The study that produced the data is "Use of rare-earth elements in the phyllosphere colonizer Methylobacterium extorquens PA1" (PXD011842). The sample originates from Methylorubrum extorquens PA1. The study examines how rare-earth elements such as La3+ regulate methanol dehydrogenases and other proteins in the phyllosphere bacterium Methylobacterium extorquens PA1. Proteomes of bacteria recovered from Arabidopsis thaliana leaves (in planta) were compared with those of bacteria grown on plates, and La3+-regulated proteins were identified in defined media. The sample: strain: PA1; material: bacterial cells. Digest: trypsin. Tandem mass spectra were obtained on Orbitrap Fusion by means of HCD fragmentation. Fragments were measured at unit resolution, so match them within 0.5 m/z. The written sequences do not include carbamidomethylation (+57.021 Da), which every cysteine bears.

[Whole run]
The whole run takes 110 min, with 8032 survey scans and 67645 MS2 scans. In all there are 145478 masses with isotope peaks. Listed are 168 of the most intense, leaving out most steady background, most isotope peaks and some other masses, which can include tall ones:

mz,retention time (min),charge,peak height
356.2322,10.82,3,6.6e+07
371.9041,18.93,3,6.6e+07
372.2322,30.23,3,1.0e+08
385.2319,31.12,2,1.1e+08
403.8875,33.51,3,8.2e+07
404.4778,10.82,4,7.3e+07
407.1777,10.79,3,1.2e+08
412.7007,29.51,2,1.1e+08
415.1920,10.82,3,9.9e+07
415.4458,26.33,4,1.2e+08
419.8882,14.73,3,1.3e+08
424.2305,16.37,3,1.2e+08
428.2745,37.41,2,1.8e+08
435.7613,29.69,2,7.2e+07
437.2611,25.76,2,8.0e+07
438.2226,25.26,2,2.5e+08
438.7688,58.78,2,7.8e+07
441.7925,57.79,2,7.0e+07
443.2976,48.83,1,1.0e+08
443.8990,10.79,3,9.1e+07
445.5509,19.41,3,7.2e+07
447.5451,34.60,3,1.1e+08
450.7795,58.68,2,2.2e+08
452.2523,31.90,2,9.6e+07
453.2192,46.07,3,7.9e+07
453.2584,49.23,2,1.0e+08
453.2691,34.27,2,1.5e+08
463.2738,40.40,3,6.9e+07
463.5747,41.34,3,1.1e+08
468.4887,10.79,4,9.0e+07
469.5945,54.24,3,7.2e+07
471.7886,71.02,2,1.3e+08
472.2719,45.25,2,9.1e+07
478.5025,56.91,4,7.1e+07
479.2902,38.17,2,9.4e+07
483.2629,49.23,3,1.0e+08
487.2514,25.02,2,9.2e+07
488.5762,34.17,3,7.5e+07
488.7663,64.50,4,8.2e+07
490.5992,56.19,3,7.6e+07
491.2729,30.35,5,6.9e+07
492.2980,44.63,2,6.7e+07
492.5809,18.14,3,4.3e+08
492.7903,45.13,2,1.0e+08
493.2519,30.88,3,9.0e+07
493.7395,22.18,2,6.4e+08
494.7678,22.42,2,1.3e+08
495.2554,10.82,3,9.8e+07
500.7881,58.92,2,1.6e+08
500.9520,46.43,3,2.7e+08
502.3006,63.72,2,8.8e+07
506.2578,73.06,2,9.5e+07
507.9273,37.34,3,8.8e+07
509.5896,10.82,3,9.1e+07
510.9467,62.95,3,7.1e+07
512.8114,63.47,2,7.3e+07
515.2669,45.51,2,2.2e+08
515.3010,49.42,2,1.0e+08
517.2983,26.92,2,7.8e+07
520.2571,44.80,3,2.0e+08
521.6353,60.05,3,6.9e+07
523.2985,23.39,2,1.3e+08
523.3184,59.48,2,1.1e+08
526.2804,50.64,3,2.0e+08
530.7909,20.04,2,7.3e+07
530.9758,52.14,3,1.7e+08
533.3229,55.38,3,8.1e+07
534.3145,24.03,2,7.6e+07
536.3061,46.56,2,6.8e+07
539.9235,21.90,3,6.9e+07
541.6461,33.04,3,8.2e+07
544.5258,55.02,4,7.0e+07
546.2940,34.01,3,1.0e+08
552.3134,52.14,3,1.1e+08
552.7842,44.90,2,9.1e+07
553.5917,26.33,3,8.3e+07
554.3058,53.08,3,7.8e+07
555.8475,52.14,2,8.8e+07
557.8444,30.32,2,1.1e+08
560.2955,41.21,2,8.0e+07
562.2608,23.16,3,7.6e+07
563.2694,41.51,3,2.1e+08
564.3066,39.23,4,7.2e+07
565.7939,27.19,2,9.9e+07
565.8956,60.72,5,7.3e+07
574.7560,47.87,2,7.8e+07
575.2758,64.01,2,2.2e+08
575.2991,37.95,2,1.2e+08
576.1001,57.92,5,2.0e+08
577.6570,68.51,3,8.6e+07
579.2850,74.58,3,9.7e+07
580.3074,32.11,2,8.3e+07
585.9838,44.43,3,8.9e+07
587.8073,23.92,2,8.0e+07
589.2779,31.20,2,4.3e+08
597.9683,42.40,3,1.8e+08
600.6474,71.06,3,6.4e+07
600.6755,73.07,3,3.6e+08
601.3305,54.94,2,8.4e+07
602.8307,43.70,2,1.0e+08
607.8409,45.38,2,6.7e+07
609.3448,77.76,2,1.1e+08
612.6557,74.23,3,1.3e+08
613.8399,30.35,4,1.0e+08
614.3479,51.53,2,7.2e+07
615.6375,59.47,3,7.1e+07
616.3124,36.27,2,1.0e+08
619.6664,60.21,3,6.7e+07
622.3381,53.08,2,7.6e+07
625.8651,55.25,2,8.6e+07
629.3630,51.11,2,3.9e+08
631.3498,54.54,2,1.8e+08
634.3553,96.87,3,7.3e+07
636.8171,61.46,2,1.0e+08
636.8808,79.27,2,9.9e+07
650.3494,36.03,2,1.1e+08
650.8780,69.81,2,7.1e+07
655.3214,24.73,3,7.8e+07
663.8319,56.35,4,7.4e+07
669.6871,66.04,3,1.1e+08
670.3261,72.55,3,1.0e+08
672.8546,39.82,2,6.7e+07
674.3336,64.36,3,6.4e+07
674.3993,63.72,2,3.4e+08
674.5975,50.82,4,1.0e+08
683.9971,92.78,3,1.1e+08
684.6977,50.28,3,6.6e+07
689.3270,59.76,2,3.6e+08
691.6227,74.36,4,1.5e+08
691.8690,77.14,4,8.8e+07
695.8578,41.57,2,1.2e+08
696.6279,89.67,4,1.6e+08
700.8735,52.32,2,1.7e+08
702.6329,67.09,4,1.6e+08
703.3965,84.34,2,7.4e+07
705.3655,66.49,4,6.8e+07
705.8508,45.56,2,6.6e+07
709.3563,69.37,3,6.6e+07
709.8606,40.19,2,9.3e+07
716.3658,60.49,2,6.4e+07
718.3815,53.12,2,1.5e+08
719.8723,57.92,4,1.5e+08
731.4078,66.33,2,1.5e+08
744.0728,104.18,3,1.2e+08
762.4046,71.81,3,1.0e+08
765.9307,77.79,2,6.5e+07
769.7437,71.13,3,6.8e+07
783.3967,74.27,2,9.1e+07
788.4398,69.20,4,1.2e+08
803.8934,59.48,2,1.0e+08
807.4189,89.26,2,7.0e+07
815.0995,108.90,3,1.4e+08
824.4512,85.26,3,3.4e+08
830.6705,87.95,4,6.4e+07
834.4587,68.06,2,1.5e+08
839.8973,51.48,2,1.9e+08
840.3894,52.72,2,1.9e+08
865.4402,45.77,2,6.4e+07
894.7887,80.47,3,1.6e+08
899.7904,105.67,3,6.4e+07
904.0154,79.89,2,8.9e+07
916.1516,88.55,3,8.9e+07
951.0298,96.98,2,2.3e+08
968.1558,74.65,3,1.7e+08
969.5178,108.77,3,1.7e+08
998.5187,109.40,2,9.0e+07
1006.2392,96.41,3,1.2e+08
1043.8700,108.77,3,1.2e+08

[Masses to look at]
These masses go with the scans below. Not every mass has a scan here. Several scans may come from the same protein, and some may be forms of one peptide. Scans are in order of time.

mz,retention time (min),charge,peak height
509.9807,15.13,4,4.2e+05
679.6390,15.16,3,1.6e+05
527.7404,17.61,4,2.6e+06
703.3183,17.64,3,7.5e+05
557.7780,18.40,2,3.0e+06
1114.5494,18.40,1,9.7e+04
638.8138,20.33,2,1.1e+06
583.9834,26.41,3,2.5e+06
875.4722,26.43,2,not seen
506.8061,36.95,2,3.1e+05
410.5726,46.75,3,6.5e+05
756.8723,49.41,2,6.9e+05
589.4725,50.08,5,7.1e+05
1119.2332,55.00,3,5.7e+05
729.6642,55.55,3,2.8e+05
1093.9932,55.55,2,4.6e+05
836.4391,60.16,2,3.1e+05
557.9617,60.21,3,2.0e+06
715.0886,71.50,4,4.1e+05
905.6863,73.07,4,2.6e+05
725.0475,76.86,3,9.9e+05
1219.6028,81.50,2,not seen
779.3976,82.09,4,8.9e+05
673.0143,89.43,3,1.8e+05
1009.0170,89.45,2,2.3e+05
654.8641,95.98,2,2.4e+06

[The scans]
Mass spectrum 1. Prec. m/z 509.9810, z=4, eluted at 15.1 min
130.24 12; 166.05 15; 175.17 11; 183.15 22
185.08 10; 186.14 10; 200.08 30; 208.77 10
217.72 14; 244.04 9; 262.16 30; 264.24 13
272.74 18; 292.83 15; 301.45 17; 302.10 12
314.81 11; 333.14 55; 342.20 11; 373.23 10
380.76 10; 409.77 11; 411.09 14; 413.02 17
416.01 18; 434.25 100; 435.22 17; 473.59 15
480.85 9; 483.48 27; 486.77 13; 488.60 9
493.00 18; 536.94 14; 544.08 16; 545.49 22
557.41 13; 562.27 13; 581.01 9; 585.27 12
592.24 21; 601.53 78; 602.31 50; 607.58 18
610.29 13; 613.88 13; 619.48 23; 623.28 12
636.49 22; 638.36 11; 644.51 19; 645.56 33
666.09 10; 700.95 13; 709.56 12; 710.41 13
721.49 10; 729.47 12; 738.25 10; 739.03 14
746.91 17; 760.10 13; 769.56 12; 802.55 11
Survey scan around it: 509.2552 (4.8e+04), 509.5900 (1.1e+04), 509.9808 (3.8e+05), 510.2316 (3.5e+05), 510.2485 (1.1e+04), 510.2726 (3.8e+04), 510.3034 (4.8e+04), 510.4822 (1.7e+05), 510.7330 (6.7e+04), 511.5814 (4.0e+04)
Proposed peptide: AQDDAAHLHADGSEGQTASR
Match probability: 0.99
Protein: Amylo-alpha-1,6-glucosidase (KEC54_09320, A0AAX3WLM8, Methylorubrum extorquens)
Identified fragments: 175.17 -> y1 | 200.08 -> b2 | 262.16 -> y2 | 333.14 -> y3 | 434.25 -> y4 | 435.22 -> y4+i | 562.27 -> y5 | 601.53 -> b12(2+) | 645.56 -> b13(2+) | 738.25 -> b15(2+) | 802.55 -> b16(2+)

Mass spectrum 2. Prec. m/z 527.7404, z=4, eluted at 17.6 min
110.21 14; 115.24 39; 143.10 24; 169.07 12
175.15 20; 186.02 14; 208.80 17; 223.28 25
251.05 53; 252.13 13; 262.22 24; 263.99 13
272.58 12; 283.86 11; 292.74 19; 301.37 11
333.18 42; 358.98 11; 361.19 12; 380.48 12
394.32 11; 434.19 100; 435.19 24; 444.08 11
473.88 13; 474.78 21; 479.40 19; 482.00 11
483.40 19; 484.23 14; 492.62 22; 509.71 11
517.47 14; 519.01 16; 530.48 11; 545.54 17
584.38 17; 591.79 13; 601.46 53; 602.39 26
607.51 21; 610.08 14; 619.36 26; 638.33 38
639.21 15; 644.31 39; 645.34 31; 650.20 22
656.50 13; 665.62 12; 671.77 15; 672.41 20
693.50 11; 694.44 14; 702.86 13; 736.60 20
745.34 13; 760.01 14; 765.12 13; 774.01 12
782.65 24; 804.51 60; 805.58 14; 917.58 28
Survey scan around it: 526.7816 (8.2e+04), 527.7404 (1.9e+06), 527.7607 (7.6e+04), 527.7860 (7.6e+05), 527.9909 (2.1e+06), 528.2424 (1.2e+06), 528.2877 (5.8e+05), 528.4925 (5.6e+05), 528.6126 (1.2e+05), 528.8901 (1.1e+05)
Relative to scan 1, the neutral mass is about 71.04 Da heavier. The peaks in common include that scan's y1, y2, y3 and y4. Moved by the same mass, divided by the ion's charge: that scan's b15(2+) to 774.01 (b16(2+) here).
Proposed peptide: AAQDDAAHLHADGSEGQTASR
Match probability: 0.90
Protein: Amylo-alpha-1,6-glucosidase (KEC54_09320, A0AAX3WLM8, Methylorubrum extorquens)
Identified fragments: 110.21 -> H immonium | 115.24 -> a2 | 143.10 -> b2 | 175.15 -> y1 | 262.22 -> y2 | 333.18 -> y3 | 434.19 -> y4 | 435.19 -> y4+i | 619.36 -> y6 | 745.34 -> b15(2+) | 774.01 -> b16(2+) | 804.51 -> y16(2+)

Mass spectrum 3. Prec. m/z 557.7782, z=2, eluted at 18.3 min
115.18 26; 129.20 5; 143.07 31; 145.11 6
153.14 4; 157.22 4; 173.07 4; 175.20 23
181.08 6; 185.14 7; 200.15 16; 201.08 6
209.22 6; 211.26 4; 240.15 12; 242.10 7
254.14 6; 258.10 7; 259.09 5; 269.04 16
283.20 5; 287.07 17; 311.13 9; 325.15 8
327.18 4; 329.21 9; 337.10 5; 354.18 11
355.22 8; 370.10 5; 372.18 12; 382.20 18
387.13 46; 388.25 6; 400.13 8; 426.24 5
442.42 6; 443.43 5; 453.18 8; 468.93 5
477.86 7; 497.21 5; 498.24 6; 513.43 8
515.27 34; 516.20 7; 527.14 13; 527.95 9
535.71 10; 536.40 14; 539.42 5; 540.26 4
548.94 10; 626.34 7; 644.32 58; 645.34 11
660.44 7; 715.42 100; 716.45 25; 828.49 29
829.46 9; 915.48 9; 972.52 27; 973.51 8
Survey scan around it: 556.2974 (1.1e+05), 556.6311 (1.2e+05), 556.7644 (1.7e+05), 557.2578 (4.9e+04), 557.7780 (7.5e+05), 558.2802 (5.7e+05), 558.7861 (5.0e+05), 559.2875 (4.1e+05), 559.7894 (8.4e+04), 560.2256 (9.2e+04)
Proposed peptide: AAGSLAEQPDR
Match probability: 0.99
Protein: Amylo-alpha-1,6-glucosidase (KEC54_09320, A0AAX3WLM8, Methylorubrum extorquens)
Identified fragments: 115.18 -> a2 | 143.07 -> b2 | 157.22 -> y1-H2O | 175.20 -> y1 | 200.15 -> b3 | 269.04 -> b4-H2O | 287.07 -> b4 | 382.20 -> b5-H2O | 387.13 -> y3 | 388.25 -> y3+i | 400.13 -> b5 | 453.18 -> b6-H2O | 497.21 -> y4-H2O | 498.24 -> y4-NH3 | 515.27 -> y4 | 516.20 -> y4+i | 548.94 -> p-H2O(2+) | 626.34 -> y5-H2O | 644.32 -> y5 | 645.34 -> y5+i | 715.42 -> y6 | 716.45 -> y6+i | 828.49 -> y7 | 829.46 -> y7+i | 915.48 -> y8 | 972.52 -> y9 | 973.51 -> y9+i

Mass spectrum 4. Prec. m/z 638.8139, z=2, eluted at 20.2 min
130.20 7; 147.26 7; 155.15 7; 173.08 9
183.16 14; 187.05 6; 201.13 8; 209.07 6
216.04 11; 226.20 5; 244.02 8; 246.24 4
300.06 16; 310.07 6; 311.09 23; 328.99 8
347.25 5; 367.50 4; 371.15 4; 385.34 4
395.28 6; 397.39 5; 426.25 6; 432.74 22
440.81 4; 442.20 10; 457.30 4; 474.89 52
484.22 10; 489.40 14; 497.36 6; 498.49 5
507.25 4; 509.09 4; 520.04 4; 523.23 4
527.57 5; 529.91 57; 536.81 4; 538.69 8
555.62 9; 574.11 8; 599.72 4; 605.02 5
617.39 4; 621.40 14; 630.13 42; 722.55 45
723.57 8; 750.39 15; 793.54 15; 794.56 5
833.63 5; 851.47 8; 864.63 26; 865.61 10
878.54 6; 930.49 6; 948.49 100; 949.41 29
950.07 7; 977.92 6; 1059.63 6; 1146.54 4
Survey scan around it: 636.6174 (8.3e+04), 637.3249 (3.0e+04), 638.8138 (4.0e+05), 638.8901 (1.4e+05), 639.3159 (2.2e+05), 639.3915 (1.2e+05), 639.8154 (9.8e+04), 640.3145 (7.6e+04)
Proposed peptide: ISQPTENCTVK
Match probability: 0.99
Protein: Uncharacterized protein (KEC54_16480, A0AAX3WAP3, Methylorubrum extorquens)
Identified fragments: 130.20 -> y1-NH3 | 147.26 -> y1 | 173.08 -> a2 | 183.16 -> b2-H2O | 201.13 -> b2 | 246.24 -> y2 | 311.09 -> b3-H2O or y5(2+) | 347.25 -> y3 | 426.25 -> b4 | 474.89 -> y8(2+) | 507.25 -> y4 | 529.91 -> y9-H2O(2+) | 621.40 -> y5 | 630.13 -> p-H2O(2+) | 750.39 -> y6 | 851.47 -> y7 | 948.49 -> y8 | 949.41 -> y8+i | 1146.54 -> y10-NH3

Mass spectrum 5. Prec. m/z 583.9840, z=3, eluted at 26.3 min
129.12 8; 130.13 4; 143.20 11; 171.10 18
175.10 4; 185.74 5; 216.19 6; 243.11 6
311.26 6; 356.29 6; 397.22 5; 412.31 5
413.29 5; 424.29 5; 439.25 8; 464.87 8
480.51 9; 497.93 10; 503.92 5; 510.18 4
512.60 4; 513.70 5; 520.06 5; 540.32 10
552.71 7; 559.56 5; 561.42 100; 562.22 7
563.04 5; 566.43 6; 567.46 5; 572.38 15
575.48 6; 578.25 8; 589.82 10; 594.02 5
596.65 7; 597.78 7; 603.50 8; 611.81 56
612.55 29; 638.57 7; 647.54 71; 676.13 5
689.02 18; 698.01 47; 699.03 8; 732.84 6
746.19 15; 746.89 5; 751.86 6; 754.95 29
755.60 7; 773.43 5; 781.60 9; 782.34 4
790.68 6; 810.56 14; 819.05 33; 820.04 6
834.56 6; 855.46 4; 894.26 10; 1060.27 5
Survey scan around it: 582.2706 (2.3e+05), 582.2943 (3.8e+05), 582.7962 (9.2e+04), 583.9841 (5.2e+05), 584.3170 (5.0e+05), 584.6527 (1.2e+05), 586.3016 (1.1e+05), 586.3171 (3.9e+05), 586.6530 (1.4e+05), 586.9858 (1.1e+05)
Proposed peptide: LGANTATPTAANAPARPR
Match probability: 0.99
Protein: Uncharacterized protein (KEC54_16480, A0AAX3WAP3, Methylorubrum extorquens)
Identified fragments: 143.20 -> a2 | 171.10 -> b2 | 175.10 -> y1 | 356.29 -> b4 | 439.25 -> b5-H2O | 497.93 -> y15-H2O(3+) or y15-NH3(3+) | 510.18 -> b6-H2O | 561.42 -> y11(2+) | 611.81 -> y12(2+) | 647.54 -> y13(2+) | 689.02 -> y14-H2O(2+) | 698.01 -> y14(2+) | 746.19 -> y15-H2O(2+) | 754.95 -> y15(2+) | 781.60 -> y7 or y16-H2O(2+) | 790.68 -> y16(2+) | 819.05 -> y17(2+) | 834.56 -> y8-H2O

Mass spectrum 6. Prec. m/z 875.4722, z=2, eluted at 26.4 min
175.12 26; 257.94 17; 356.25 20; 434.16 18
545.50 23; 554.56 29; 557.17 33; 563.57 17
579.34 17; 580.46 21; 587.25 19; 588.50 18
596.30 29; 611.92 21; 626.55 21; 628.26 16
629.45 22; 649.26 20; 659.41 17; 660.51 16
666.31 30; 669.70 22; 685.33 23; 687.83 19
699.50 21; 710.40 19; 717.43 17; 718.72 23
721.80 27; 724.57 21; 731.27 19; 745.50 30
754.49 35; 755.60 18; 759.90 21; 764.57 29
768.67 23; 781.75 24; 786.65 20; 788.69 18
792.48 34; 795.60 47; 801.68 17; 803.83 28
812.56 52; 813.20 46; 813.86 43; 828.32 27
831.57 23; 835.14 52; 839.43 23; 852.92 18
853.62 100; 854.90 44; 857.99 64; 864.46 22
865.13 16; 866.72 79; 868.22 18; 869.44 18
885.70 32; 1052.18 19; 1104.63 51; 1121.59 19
Same neutral mass as scan 5, in a different charge state and at about the same time. The peaks in common include that scan's b4, y1 and y12(2+).
Proposed peptide: LGANTATPTAANAPARPR
Match probability: 0.90
Protein: Uncharacterized protein (KEC54_16480, A0AAX3WAP3, Methylorubrum extorquens)
Identified fragments: 175.12 -> y1 | 356.25 -> b4 | 579.34 -> y5-NH3 | 596.30 -> y5 | 611.92 -> y12(2+) | 629.45 -> b7 | 866.72 -> p-H2O(2+) | 1121.59 -> y11

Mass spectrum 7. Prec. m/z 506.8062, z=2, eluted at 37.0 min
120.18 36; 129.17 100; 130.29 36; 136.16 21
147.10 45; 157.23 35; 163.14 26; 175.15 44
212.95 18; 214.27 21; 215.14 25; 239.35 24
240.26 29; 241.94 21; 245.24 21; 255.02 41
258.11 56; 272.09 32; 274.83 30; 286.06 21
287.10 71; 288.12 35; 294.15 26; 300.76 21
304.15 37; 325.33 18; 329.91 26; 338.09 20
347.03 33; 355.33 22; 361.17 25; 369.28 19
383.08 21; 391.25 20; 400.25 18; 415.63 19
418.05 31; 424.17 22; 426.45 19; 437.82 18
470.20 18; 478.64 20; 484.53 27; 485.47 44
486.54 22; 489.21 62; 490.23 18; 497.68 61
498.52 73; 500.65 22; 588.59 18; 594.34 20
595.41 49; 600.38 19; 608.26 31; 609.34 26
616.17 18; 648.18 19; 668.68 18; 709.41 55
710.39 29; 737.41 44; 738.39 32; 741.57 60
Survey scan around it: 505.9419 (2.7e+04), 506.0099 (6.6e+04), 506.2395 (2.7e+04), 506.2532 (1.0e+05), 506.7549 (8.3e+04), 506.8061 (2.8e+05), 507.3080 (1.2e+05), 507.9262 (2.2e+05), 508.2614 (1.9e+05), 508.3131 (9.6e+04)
Proposed peptide: FRNPILPR
Match probability: 0.98
Protein: Amylo-alpha-1,6-glucosidase (KEC54_09320, A0AAX3WLM8, Methylorubrum extorquens)
Identified fragments: 175.15 -> y1 | 272.09 -> y2 | 286.06 -> b2-H2O | 287.10 -> b2-NH3 | 304.15 -> b2 | 355.33 -> y6(2+) | 400.25 -> b3-H2O | 418.05 -> b3 | 497.68 -> p-H2O(2+) | 595.41 -> y5 | 709.41 -> y6 | 710.39 -> y6+i | 741.57 -> b6

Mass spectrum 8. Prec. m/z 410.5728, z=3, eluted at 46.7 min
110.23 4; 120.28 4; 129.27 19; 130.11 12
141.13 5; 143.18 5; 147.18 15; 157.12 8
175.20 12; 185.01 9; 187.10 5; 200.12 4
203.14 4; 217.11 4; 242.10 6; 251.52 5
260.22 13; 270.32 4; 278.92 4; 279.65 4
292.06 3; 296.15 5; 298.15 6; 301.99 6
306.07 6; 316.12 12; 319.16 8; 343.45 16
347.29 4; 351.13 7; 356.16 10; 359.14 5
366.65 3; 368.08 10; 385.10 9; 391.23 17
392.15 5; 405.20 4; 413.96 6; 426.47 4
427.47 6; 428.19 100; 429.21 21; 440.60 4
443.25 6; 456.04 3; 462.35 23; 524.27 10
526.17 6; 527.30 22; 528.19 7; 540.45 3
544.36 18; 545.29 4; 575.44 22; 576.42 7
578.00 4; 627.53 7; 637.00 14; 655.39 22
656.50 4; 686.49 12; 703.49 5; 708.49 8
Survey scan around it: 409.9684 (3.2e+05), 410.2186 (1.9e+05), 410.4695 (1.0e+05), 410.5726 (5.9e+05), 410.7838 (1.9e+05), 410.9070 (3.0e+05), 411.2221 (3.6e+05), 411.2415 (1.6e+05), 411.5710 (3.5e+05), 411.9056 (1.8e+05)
Proposed peptide: RVGDVQIAMLK
Match probability: 0.99
Protein: Amylo-alpha-1,6-glucosidase (KEC54_09320, A0AAX3WLM8, Methylorubrum extorquens)
Identified fragments: 147.18 -> y1 | 157.12 -> b3(2+) | 260.22 -> y2 | 296.15 -> b3-NH3 | 385.10 -> b7(2+) | 391.23 -> y3 | 392.15 -> y3+i | 428.19 -> b4 | 429.21 -> b4+i | 462.35 -> y4 | 527.30 -> b5 | 528.19 -> b5+i | 575.44 -> y5 | 576.42 -> y5+i | 655.39 -> b6 | 656.50 -> b6+i | 703.49 -> y6

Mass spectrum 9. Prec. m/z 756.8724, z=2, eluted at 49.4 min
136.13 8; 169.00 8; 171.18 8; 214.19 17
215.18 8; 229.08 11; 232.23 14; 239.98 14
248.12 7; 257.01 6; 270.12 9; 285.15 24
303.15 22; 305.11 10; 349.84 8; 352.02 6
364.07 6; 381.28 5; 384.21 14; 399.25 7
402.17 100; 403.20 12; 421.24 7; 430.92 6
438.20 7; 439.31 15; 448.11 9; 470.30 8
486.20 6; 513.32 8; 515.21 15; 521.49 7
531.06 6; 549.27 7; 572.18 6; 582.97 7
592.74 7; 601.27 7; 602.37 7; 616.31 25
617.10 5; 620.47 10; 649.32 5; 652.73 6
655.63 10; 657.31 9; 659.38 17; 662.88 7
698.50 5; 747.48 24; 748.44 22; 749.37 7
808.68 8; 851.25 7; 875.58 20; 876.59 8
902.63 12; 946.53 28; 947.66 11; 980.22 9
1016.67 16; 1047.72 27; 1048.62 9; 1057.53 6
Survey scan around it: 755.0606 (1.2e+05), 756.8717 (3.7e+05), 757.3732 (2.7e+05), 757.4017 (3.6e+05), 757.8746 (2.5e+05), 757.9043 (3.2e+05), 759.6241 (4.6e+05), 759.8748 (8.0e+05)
Proposed peptide: SGSAYTAQMTLPGTK
Match probability: 0.99
Protein: Uncharacterized protein (KEC54_16480, A0AAX3WAP3, Methylorubrum extorquens)
Identified fragments: 136.13 -> Y immonium | 214.19 -> b3-H2O | 232.23 -> b3 | 248.12 -> y2 | 285.15 -> b4-H2O | 303.15 -> b4 | 305.11 -> y3 | 384.21 -> y4-H2O | 402.17 -> y4 | 403.20 -> y4+i | 448.11 -> b5-H2O | 515.21 -> y5 | 549.27 -> b6-H2O | 616.31 -> y6 | 747.48 -> y7 | 875.58 -> y8 | 876.59 -> y8+i | 946.53 -> y9 | 947.66 -> y9+i | 1047.72 -> y10 | 1048.62 -> y10+i

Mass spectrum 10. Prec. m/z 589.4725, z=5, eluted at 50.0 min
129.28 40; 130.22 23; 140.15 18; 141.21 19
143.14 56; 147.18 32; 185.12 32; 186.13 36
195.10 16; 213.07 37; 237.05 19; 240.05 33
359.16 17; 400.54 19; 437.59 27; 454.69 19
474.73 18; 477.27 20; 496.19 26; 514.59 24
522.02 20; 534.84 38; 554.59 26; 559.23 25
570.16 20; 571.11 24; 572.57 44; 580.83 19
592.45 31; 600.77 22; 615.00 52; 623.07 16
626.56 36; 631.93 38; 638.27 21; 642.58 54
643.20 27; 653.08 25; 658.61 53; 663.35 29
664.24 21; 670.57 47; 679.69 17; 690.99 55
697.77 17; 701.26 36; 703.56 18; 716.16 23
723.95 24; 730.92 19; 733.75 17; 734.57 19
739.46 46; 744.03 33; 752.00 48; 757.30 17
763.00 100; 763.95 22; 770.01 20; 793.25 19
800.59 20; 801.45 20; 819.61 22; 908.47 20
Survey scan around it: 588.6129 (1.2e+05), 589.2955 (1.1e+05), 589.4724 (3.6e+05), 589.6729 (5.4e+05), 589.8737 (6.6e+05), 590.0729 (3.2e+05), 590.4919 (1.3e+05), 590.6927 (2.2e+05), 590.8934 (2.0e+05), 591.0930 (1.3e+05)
Proposed peptide: ETEQGLANQGWKDSHDSIFHADGAMAK
Match probability: 0.90
Protein: Amylo-alpha-1,6-glucosidase (KEC54_09320, A0AAX3WLM8, Methylorubrum extorquens)
Identified fragments: 129.28 -> y1-H2O | 147.18 -> y1 | 477.27 -> y5 | 534.84 -> y15(3+) | 592.45 -> y6 | 631.93 -> y12(2+) | 658.61 -> y18(3+) or b6 | 663.35 -> y7 | 701.26 -> y19(3+) | 739.46 -> y20(3+) | 744.03 -> y14(2+) | 763.00 -> y21(3+) | 800.59 -> y8 or y22(3+) | 801.45 -> y15(2+)

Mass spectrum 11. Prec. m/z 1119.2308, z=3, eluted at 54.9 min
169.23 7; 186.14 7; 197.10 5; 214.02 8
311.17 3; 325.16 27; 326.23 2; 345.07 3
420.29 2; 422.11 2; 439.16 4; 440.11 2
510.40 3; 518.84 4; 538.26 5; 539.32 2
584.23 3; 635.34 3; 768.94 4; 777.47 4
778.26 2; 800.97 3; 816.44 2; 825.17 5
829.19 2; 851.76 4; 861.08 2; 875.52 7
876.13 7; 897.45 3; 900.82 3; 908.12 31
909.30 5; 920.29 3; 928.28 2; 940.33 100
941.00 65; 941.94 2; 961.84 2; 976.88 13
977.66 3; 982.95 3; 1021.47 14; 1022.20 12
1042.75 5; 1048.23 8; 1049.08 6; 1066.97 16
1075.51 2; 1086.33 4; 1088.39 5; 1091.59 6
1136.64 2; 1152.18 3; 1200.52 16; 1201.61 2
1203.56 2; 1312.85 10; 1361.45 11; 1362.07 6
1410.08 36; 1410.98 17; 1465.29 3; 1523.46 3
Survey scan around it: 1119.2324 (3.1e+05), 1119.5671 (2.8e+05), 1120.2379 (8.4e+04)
Proposed peptide: NVPVQPPPQPMEPGAPAPGEGAETRPSVPAQPR
Match probability: 0.90
Protein: Uncharacterized protein (KEC54_16480, A0AAX3WAP3, Methylorubrum extorquens)
Identified fragments: 186.14 -> a2 | 197.10 -> b2-NH3 | 214.02 -> b2 | 311.17 -> b3 | 325.16 -> y6-H2O(2+) | 538.26 -> b5 | 635.34 -> b6 | 825.17 -> y16(2+) | 908.12 -> y27(3+) | 940.33 -> y28(3+) | 976.88 -> y29-H2O(3+) | 1021.47 -> y21(2+) | 1086.33 -> y22(2+) | 1091.59 -> y10-NH3 | 1200.52 -> y24(2+) | 1312.85 -> y26(2+) | 1361.45 -> y27(2+) | 1410.08 -> y28(2+) | 1523.46 -> y30(2+)

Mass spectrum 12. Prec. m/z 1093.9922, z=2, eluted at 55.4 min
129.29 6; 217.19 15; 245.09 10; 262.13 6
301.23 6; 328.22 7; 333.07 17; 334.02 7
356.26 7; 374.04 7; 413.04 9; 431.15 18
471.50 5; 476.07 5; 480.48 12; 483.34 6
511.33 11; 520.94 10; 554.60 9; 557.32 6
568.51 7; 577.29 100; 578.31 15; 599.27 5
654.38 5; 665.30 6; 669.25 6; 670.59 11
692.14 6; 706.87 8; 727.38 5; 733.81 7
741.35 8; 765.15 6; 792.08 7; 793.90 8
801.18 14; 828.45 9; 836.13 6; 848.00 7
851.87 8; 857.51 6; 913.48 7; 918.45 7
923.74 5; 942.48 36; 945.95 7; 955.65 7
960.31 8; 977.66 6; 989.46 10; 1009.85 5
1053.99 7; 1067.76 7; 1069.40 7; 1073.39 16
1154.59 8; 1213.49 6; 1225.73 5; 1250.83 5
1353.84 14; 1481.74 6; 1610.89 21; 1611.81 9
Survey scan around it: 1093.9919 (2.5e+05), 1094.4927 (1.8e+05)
Proposed peptide: SRAPVEGMNPDAQGAEPFADQ
Match probability: 0.99
Protein: Uncharacterized protein (KEC54_16480, A0AAX3WAP3, Methylorubrum extorquens)
Identified fragments: 245.09 -> y2-NH3 | 262.13 -> y2 | 333.07 -> y3 | 483.34 -> a5 | 511.33 -> b5 | 577.29 -> y5 | 578.31 -> y5+i | 741.35 -> b15(2+) | 828.45 -> b8 | 942.48 -> b9 | 1154.59 -> b11 | 1225.73 -> b12 | 1353.84 -> b13 | 1481.74 -> b15 | 1610.89 -> b16 | 1611.81 -> b16+i

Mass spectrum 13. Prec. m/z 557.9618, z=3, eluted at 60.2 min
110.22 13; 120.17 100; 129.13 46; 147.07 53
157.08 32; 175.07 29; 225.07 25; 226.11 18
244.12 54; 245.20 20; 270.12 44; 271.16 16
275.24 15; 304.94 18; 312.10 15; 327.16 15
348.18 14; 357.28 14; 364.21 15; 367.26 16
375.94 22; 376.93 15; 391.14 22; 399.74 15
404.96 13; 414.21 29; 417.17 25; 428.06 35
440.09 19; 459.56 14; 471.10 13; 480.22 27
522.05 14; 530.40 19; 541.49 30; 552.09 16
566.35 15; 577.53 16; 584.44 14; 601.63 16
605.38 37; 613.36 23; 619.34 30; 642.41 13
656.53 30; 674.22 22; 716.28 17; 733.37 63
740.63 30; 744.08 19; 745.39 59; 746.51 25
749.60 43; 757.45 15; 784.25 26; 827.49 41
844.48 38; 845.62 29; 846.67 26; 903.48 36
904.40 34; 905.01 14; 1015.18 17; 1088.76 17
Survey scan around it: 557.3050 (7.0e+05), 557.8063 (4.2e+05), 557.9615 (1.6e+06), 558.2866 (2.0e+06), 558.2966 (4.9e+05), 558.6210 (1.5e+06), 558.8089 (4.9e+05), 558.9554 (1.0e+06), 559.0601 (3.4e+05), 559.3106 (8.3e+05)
Proposed peptide: SSNTGHALFTDIALPK
Match probability: 0.99
Protein: Amylo-alpha-1,6-glucosidase (KEC54_09320, A0AAX3WLM8, Methylorubrum extorquens)
Identified fragments: 110.22 -> H immonium | 120.17 -> F immonium | 129.13 -> y1-H2O | 147.07 -> y1 | 157.08 -> b2-H2O | 175.07 -> b2 | 244.12 -> y2 | 357.28 -> y3 | 428.06 -> y4 | 541.49 -> y5 | 552.09 -> p-H2O(3+) | 566.35 -> b11(2+) | 613.36 -> y11(2+) | 656.53 -> y6 | 749.60 -> y14(2+) | 757.45 -> y7 | 1088.76 -> y10

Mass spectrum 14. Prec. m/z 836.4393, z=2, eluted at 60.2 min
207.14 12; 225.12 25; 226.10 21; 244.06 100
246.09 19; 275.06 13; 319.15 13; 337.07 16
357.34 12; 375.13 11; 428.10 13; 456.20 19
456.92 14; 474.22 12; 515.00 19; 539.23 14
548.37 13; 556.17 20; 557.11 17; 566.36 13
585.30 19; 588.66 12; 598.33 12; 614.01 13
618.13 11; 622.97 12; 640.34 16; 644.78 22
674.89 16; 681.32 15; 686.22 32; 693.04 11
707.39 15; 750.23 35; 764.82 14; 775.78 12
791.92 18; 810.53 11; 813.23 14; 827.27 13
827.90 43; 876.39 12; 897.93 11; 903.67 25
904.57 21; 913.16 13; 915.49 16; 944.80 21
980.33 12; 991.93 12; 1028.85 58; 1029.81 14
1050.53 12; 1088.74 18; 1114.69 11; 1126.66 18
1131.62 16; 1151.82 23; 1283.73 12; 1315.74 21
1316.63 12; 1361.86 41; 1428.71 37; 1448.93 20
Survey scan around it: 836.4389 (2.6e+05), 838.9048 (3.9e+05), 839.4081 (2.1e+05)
Same neutral mass as scan 13, at another charge and at about the same time. The peaks in common include scan 13's y2, y3, y4 and y10.
Proposed peptide: SSNTGHALFTDIALPK
Match probability: 0.90
Protein: Amylo-alpha-1,6-glucosidase (KEC54_09320, A0AAX3WLM8, Methylorubrum extorquens)
Identified fragments: 244.06 -> y2 | 357.34 -> y3 | 428.10 -> y4 | 556.17 -> a6 | 566.36 -> b6-H2O or b11(2+) | 827.90 -> p-H2O(2+) | 915.49 -> b9 | 1088.74 -> y10 | 1131.62 -> b11 | 1315.74 -> b13 | 1316.63 -> b13+i | 1428.71 -> b14

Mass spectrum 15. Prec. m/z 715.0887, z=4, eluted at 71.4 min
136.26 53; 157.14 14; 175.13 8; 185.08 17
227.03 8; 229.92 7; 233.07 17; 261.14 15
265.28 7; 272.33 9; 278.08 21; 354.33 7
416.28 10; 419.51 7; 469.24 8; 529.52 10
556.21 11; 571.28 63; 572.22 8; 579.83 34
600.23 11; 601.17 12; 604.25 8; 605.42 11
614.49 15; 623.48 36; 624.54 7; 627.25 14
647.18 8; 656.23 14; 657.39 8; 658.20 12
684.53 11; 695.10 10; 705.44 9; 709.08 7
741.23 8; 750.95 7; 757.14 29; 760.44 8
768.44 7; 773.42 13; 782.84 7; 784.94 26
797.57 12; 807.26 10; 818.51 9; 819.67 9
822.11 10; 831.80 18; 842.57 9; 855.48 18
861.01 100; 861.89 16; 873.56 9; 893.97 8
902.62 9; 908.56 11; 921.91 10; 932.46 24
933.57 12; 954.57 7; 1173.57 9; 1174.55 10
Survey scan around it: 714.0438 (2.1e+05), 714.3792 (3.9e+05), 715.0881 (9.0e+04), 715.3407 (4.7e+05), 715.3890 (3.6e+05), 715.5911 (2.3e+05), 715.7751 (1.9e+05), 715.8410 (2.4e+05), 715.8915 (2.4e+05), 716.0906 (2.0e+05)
Proposed peptide: YNPMSYHNGSIWPHDNAICALGLAR
Match probability: 0.90
Protein: Amylo-alpha-1,6-glucosidase (KEC54_09320, A0AAX3WLM8, Methylorubrum extorquens)
Identified fragments: 136.26 -> Y immonium | 157.14 -> y1-H2O | 175.13 -> y1 | 261.14 -> b2-NH3 | 265.28 -> y5(2+) | 278.08 -> b2 | 416.28 -> y4 | 529.52 -> y5 | 600.23 -> y6 | 760.44 -> y7 | 784.94 -> y21(3+) | 797.57 -> y14(2+) | 855.48 -> y8-H2O | 861.01 -> y23(3+) | 873.56 -> y8 | 1173.57 -> y11

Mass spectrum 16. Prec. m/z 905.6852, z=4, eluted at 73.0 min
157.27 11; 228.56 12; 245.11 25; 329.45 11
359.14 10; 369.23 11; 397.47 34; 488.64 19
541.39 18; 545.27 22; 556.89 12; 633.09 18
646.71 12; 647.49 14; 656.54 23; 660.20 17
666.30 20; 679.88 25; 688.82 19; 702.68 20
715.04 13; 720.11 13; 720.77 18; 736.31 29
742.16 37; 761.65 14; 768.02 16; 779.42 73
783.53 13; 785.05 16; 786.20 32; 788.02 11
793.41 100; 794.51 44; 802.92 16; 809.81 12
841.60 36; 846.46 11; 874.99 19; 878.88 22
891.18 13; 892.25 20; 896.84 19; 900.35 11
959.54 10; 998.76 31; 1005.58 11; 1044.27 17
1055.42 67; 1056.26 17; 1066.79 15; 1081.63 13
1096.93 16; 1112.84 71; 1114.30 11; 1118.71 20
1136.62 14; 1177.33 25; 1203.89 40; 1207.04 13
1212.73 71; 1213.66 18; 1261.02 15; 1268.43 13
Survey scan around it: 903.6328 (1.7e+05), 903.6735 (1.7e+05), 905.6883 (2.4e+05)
Proposed peptide: no peptide assigned

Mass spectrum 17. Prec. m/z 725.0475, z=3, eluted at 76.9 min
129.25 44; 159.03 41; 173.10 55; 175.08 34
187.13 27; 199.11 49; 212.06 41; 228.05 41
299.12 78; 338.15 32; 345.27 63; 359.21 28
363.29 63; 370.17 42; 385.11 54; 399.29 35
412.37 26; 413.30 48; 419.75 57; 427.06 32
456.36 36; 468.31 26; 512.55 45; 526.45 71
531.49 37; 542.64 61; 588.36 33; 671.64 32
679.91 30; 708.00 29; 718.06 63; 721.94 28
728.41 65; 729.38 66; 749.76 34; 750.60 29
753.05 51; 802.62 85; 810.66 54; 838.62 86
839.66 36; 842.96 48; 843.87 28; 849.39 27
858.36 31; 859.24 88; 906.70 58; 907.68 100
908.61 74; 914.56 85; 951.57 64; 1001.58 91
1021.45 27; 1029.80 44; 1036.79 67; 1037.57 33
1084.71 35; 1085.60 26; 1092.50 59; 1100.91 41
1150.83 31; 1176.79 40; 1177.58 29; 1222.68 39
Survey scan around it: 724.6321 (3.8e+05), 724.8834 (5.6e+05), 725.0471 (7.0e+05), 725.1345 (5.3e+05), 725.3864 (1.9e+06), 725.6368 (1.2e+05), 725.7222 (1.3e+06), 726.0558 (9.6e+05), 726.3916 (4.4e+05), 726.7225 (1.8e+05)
Proposed peptide: RAAGVAAQLLSNDGFNGWGIR
Match probability: 0.99
Protein: Amylo-alpha-1,6-glucosidase (KEC54_09320, A0AAX3WLM8, Methylorubrum extorquens)
Identified fragments: 129.25 -> a1 | 159.03 -> W immonium | 175.08 -> y1 | 299.12 -> b3 or b7(2+) | 345.27 -> y3 | 363.29 -> b8(2+) | 526.45 -> b6 | 531.49 -> y4 | 588.36 -> y5 | 838.62 -> b9 | 839.66 -> b9+i | 849.39 -> y7 | 906.70 -> y8 | 951.57 -> b10 | 1021.45 -> y9 | 1222.68 -> y11

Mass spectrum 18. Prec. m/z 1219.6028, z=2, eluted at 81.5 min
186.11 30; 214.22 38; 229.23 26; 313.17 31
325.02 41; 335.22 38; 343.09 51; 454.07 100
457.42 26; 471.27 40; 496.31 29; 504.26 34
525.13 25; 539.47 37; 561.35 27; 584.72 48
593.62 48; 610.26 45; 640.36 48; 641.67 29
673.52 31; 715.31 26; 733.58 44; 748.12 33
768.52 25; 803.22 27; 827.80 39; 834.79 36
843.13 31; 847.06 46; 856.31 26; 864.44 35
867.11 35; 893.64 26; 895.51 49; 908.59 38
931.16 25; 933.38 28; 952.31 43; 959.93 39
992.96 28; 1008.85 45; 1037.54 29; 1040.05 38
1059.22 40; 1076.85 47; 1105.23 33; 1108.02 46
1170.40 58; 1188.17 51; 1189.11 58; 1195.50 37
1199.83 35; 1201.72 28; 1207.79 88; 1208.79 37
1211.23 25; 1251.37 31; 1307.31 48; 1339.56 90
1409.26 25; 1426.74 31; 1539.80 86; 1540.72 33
Proposed peptide: QITAGITTIISSNDQFNEGLCR
Match probability: 0.90
Protein: Amylo-alpha-1,6-glucosidase (KEC54_09320, A0AAX3WLM8, Methylorubrum extorquens)
Identified fragments: 214.22 -> a2 | 335.22 -> y2 | 343.09 -> b3 | 471.27 -> b5 | 768.52 -> b8-H2O | 895.51 -> y7 | 1339.56 -> y11 | 1426.74 -> y12 | 1539.80 -> y13 | 1540.72 -> y13+i

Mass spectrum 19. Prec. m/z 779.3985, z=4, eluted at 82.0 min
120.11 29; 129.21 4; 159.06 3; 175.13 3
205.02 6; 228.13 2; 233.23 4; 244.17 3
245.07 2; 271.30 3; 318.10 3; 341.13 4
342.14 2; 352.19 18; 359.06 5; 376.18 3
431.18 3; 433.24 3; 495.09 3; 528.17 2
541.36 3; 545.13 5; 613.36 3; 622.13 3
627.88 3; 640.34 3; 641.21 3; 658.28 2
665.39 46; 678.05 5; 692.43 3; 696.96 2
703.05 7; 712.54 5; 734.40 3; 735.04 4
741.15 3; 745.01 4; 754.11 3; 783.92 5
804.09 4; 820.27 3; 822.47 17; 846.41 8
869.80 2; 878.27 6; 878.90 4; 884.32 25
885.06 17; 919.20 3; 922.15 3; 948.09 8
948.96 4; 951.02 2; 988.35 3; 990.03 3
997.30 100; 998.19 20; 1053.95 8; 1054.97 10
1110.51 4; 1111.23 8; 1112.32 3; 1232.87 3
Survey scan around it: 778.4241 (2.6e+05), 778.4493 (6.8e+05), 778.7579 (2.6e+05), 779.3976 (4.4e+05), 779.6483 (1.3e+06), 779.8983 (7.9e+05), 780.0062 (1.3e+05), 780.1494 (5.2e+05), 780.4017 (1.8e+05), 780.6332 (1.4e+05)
Proposed peptide: FGFLDADENLPQYHIEAQASLVDRPLR
Match probability: 0.99
Protein: Amylo-alpha-1,6-glucosidase (KEC54_09320, A0AAX3WLM8, Methylorubrum extorquens)
Identified fragments: 120.11 -> F immonium | 175.13 -> y1 | 205.02 -> b2 | 352.19 -> b3 | 541.36 -> y4 | 665.39 -> y17(3+) | 734.40 -> y13(2+) | 822.47 -> y21(3+) | 884.32 -> y23(3+) or y15(2+) | 997.30 -> y17(2+) | 1053.95 -> y18(2+) | 1232.87 -> y21(2+)

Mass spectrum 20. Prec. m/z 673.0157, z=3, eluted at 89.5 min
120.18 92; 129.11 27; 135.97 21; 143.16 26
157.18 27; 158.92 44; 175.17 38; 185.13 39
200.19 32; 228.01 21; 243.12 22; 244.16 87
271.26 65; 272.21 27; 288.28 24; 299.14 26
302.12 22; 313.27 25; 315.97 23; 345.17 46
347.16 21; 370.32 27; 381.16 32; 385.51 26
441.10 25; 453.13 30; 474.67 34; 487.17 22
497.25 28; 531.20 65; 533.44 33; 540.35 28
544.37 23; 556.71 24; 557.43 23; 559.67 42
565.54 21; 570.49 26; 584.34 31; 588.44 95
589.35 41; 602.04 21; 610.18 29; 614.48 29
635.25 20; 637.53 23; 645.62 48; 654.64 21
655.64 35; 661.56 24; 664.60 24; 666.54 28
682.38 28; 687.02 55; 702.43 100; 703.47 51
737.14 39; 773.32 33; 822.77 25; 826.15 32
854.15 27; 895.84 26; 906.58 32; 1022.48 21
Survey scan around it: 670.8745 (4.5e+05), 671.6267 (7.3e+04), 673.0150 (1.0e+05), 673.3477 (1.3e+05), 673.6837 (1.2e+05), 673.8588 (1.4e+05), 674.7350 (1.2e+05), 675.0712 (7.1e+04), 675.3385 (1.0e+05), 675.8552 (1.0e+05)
Relative to scan 17, the neutral mass is about 156.10 Da lighter. Recurring here: scan 17's y1, y3, y4, y5 and y8. Shifted by that mass: scan 17's b6 to 370.32 (b5 here), b9 to 682.38 (b8 here).
Proposed peptide: AAGVAAQLLSNDGFNGWGIR
Match probability: 0.99
Protein: Amylo-alpha-1,6-glucosidase (KEC54_09320, A0AAX3WLM8, Methylorubrum extorquens)
Identified fragments: 120.18 -> F immonium | 143.16 -> b2 | 157.18 -> y1-H2O | 158.92 -> W immonium | 175.17 -> y1 | 200.19 -> b3 | 288.28 -> y2 | 299.14 -> b4 | 345.17 -> y3 | 370.32 -> b5 | 531.20 -> y4 | 556.71 -> b12(2+) | 588.44 -> y5 | 589.35 -> y5+i | 682.38 -> b8 | 702.43 -> y6 | 703.47 -> y6+i | 906.58 -> y8

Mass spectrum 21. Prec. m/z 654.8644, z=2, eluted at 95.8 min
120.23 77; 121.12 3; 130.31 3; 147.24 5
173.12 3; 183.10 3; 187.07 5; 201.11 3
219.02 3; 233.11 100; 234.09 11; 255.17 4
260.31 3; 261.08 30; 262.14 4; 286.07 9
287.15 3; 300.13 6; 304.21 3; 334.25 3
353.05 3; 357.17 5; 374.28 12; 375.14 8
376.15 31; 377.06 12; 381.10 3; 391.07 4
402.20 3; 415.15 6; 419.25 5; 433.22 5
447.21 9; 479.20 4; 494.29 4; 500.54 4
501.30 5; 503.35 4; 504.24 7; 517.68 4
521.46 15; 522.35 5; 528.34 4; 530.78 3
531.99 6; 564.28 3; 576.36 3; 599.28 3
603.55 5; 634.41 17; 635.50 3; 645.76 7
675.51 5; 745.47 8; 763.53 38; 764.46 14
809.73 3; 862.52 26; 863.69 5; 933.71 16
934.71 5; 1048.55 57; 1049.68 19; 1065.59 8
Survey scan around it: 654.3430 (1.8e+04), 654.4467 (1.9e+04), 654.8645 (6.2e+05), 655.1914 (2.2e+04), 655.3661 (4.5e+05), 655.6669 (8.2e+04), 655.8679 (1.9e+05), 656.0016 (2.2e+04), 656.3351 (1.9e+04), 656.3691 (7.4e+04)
Proposed peptide: FLDAVELFNLK
Match probability: 0.99
Protein: Amylo-alpha-1,6-glucosidase (KEC54_09320, A0AAX3WLM8, Methylorubrum extorquens)
Identified fragments: 147.24 -> y1 | 233.11 -> a2 | 260.31 -> y2 | 261.08 -> b2 | 357.17 -> y3-NH3 | 374.28 -> y3 | 376.15 -> b3 | 419.25 -> a4 | 447.21 -> b4 | 503.35 -> y4-H2O | 504.24 -> y4-NH3 | 521.46 -> y4 | 522.35 -> y4+i | 528.34 -> b5-H2O | 634.41 -> y5 | 635.50 -> y5+i | 675.51 -> b6 | 745.47 -> y6-H2O | 763.53 -> y6 | 764.46 -> y6+i | 862.52 -> y7 | 863.69 -> y7+i | 933.71 -> y8 | 934.71 -> y8+i | 1048.55 -> y9

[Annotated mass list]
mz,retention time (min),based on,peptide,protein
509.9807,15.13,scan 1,AQDDAAHLHADGSEGQTASR,"Amylo-alpha-1,6-glucosidase (A0AAX3WLM8)"
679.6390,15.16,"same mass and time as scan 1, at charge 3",AQDDAAHLHADGSEGQTASR,"Amylo-alpha-1,6-glucosidase (A0AAX3WLM8)"
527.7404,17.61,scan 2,AAQDDAAHLHADGSEGQTASR,"Amylo-alpha-1,6-glucosidase (A0AAX3WLM8)"
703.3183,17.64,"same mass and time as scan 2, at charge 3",AAQDDAAHLHADGSEGQTASR,"Amylo-alpha-1,6-glucosidase (A0AAX3WLM8)"
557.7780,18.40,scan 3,AAGSLAEQPDR,"Amylo-alpha-1,6-glucosidase (A0AAX3WLM8)"
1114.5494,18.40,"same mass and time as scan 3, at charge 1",AAGSLAEQPDR,"Amylo-alpha-1,6-glucosidase (A0AAX3WLM8)"
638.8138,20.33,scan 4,ISQPTENCTVK,Uncharacterized protein (A0AAX3WAP3)
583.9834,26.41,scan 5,LGANTATPTAANAPARPR,Uncharacterized protein (A0AAX3WAP3)
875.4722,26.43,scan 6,LGANTATPTAANAPARPR,Uncharacterized protein (A0AAX3WAP3)
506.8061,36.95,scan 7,FRNPILPR,"Amylo-alpha-1,6-glucosidase (A0AAX3WLM8)"
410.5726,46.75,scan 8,RVGDVQIAMLK,"Amylo-alpha-1,6-glucosidase (A0AAX3WLM8)"
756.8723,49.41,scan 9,SGSAYTAQMTLPGTK,Uncharacterized protein (A0AAX3WAP3)
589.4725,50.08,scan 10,ETEQGLANQGWKDSHDSIFHADGAMAK,"Amylo-alpha-1,6-glucosidase (A0AAX3WLM8)"
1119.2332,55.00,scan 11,NVPVQPPPQPMEPGAPAPGEGAETRPSVPAQPR,Uncharacterized protein (A0AAX3WAP3)
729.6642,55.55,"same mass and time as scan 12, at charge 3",SRAPVEGMNPDAQGAEPFADQ,Uncharacterized protein (A0AAX3WAP3)
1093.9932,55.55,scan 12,SRAPVEGMNPDAQGAEPFADQ,Uncharacterized protein (A0AAX3WAP3)
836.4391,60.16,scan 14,SSNTGHALFTDIALPK,"Amylo-alpha-1,6-glucosidase (A0AAX3WLM8)"
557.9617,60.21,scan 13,SSNTGHALFTDIALPK,"Amylo-alpha-1,6-glucosidase (A0AAX3WLM8)"
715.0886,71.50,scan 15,YNPMSYHNGSIWPHDNAICALGLAR,"Amylo-alpha-1,6-glucosidase (A0AAX3WLM8)"
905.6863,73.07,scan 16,unknown,-
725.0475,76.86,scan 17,RAAGVAAQLLSNDGFNGWGIR,"Amylo-alpha-1,6-glucosidase (A0AAX3WLM8)"
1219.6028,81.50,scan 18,QITAGITTIISSNDQFNEGLCR,"Amylo-alpha-1,6-glucosidase (A0AAX3WLM8)"
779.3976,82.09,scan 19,FGFLDADENLPQYHIEAQASLVDRPLR,"Amylo-alpha-1,6-glucosidase (A0AAX3WLM8)"
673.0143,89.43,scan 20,AAGVAAQLLSNDGFNGWGIR,"Amylo-alpha-1,6-glucosidase (A0AAX3WLM8)"
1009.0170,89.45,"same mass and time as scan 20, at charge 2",AAGVAAQLLSNDGFNGWGIR,"Amylo-alpha-1,6-glucosidase (A0AAX3WLM8)"
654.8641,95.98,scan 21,FLDAVELFNLK,"Amylo-alpha-1,6-glucosidase (A0AAX3WLM8)"

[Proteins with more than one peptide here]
- Scans 1, 2, 3, 7, 8, 10, 13, 14, 15, 17, 18, 19, 20 and 21: 13 peptides of Amylo-alpha-1,6-glucosidase (KEC54_09320, A0AAX3WLM8, Methylorubrum extorquens). These scans cover residues 2-49, 275-285, 306-327, 479-505, 578-614, 623-647, 726-744 and 768-778 of its 778 residues.
- Scans 4, 5, 6, 9, 11 and 12: 5 peptides of Uncharacterized protein (KEC54_16480, A0AAX3WAP3, Methylorubrum extorquens). These scans cover residues 78-110, 142-167, 319-336 and 338-358 of its 358 residues.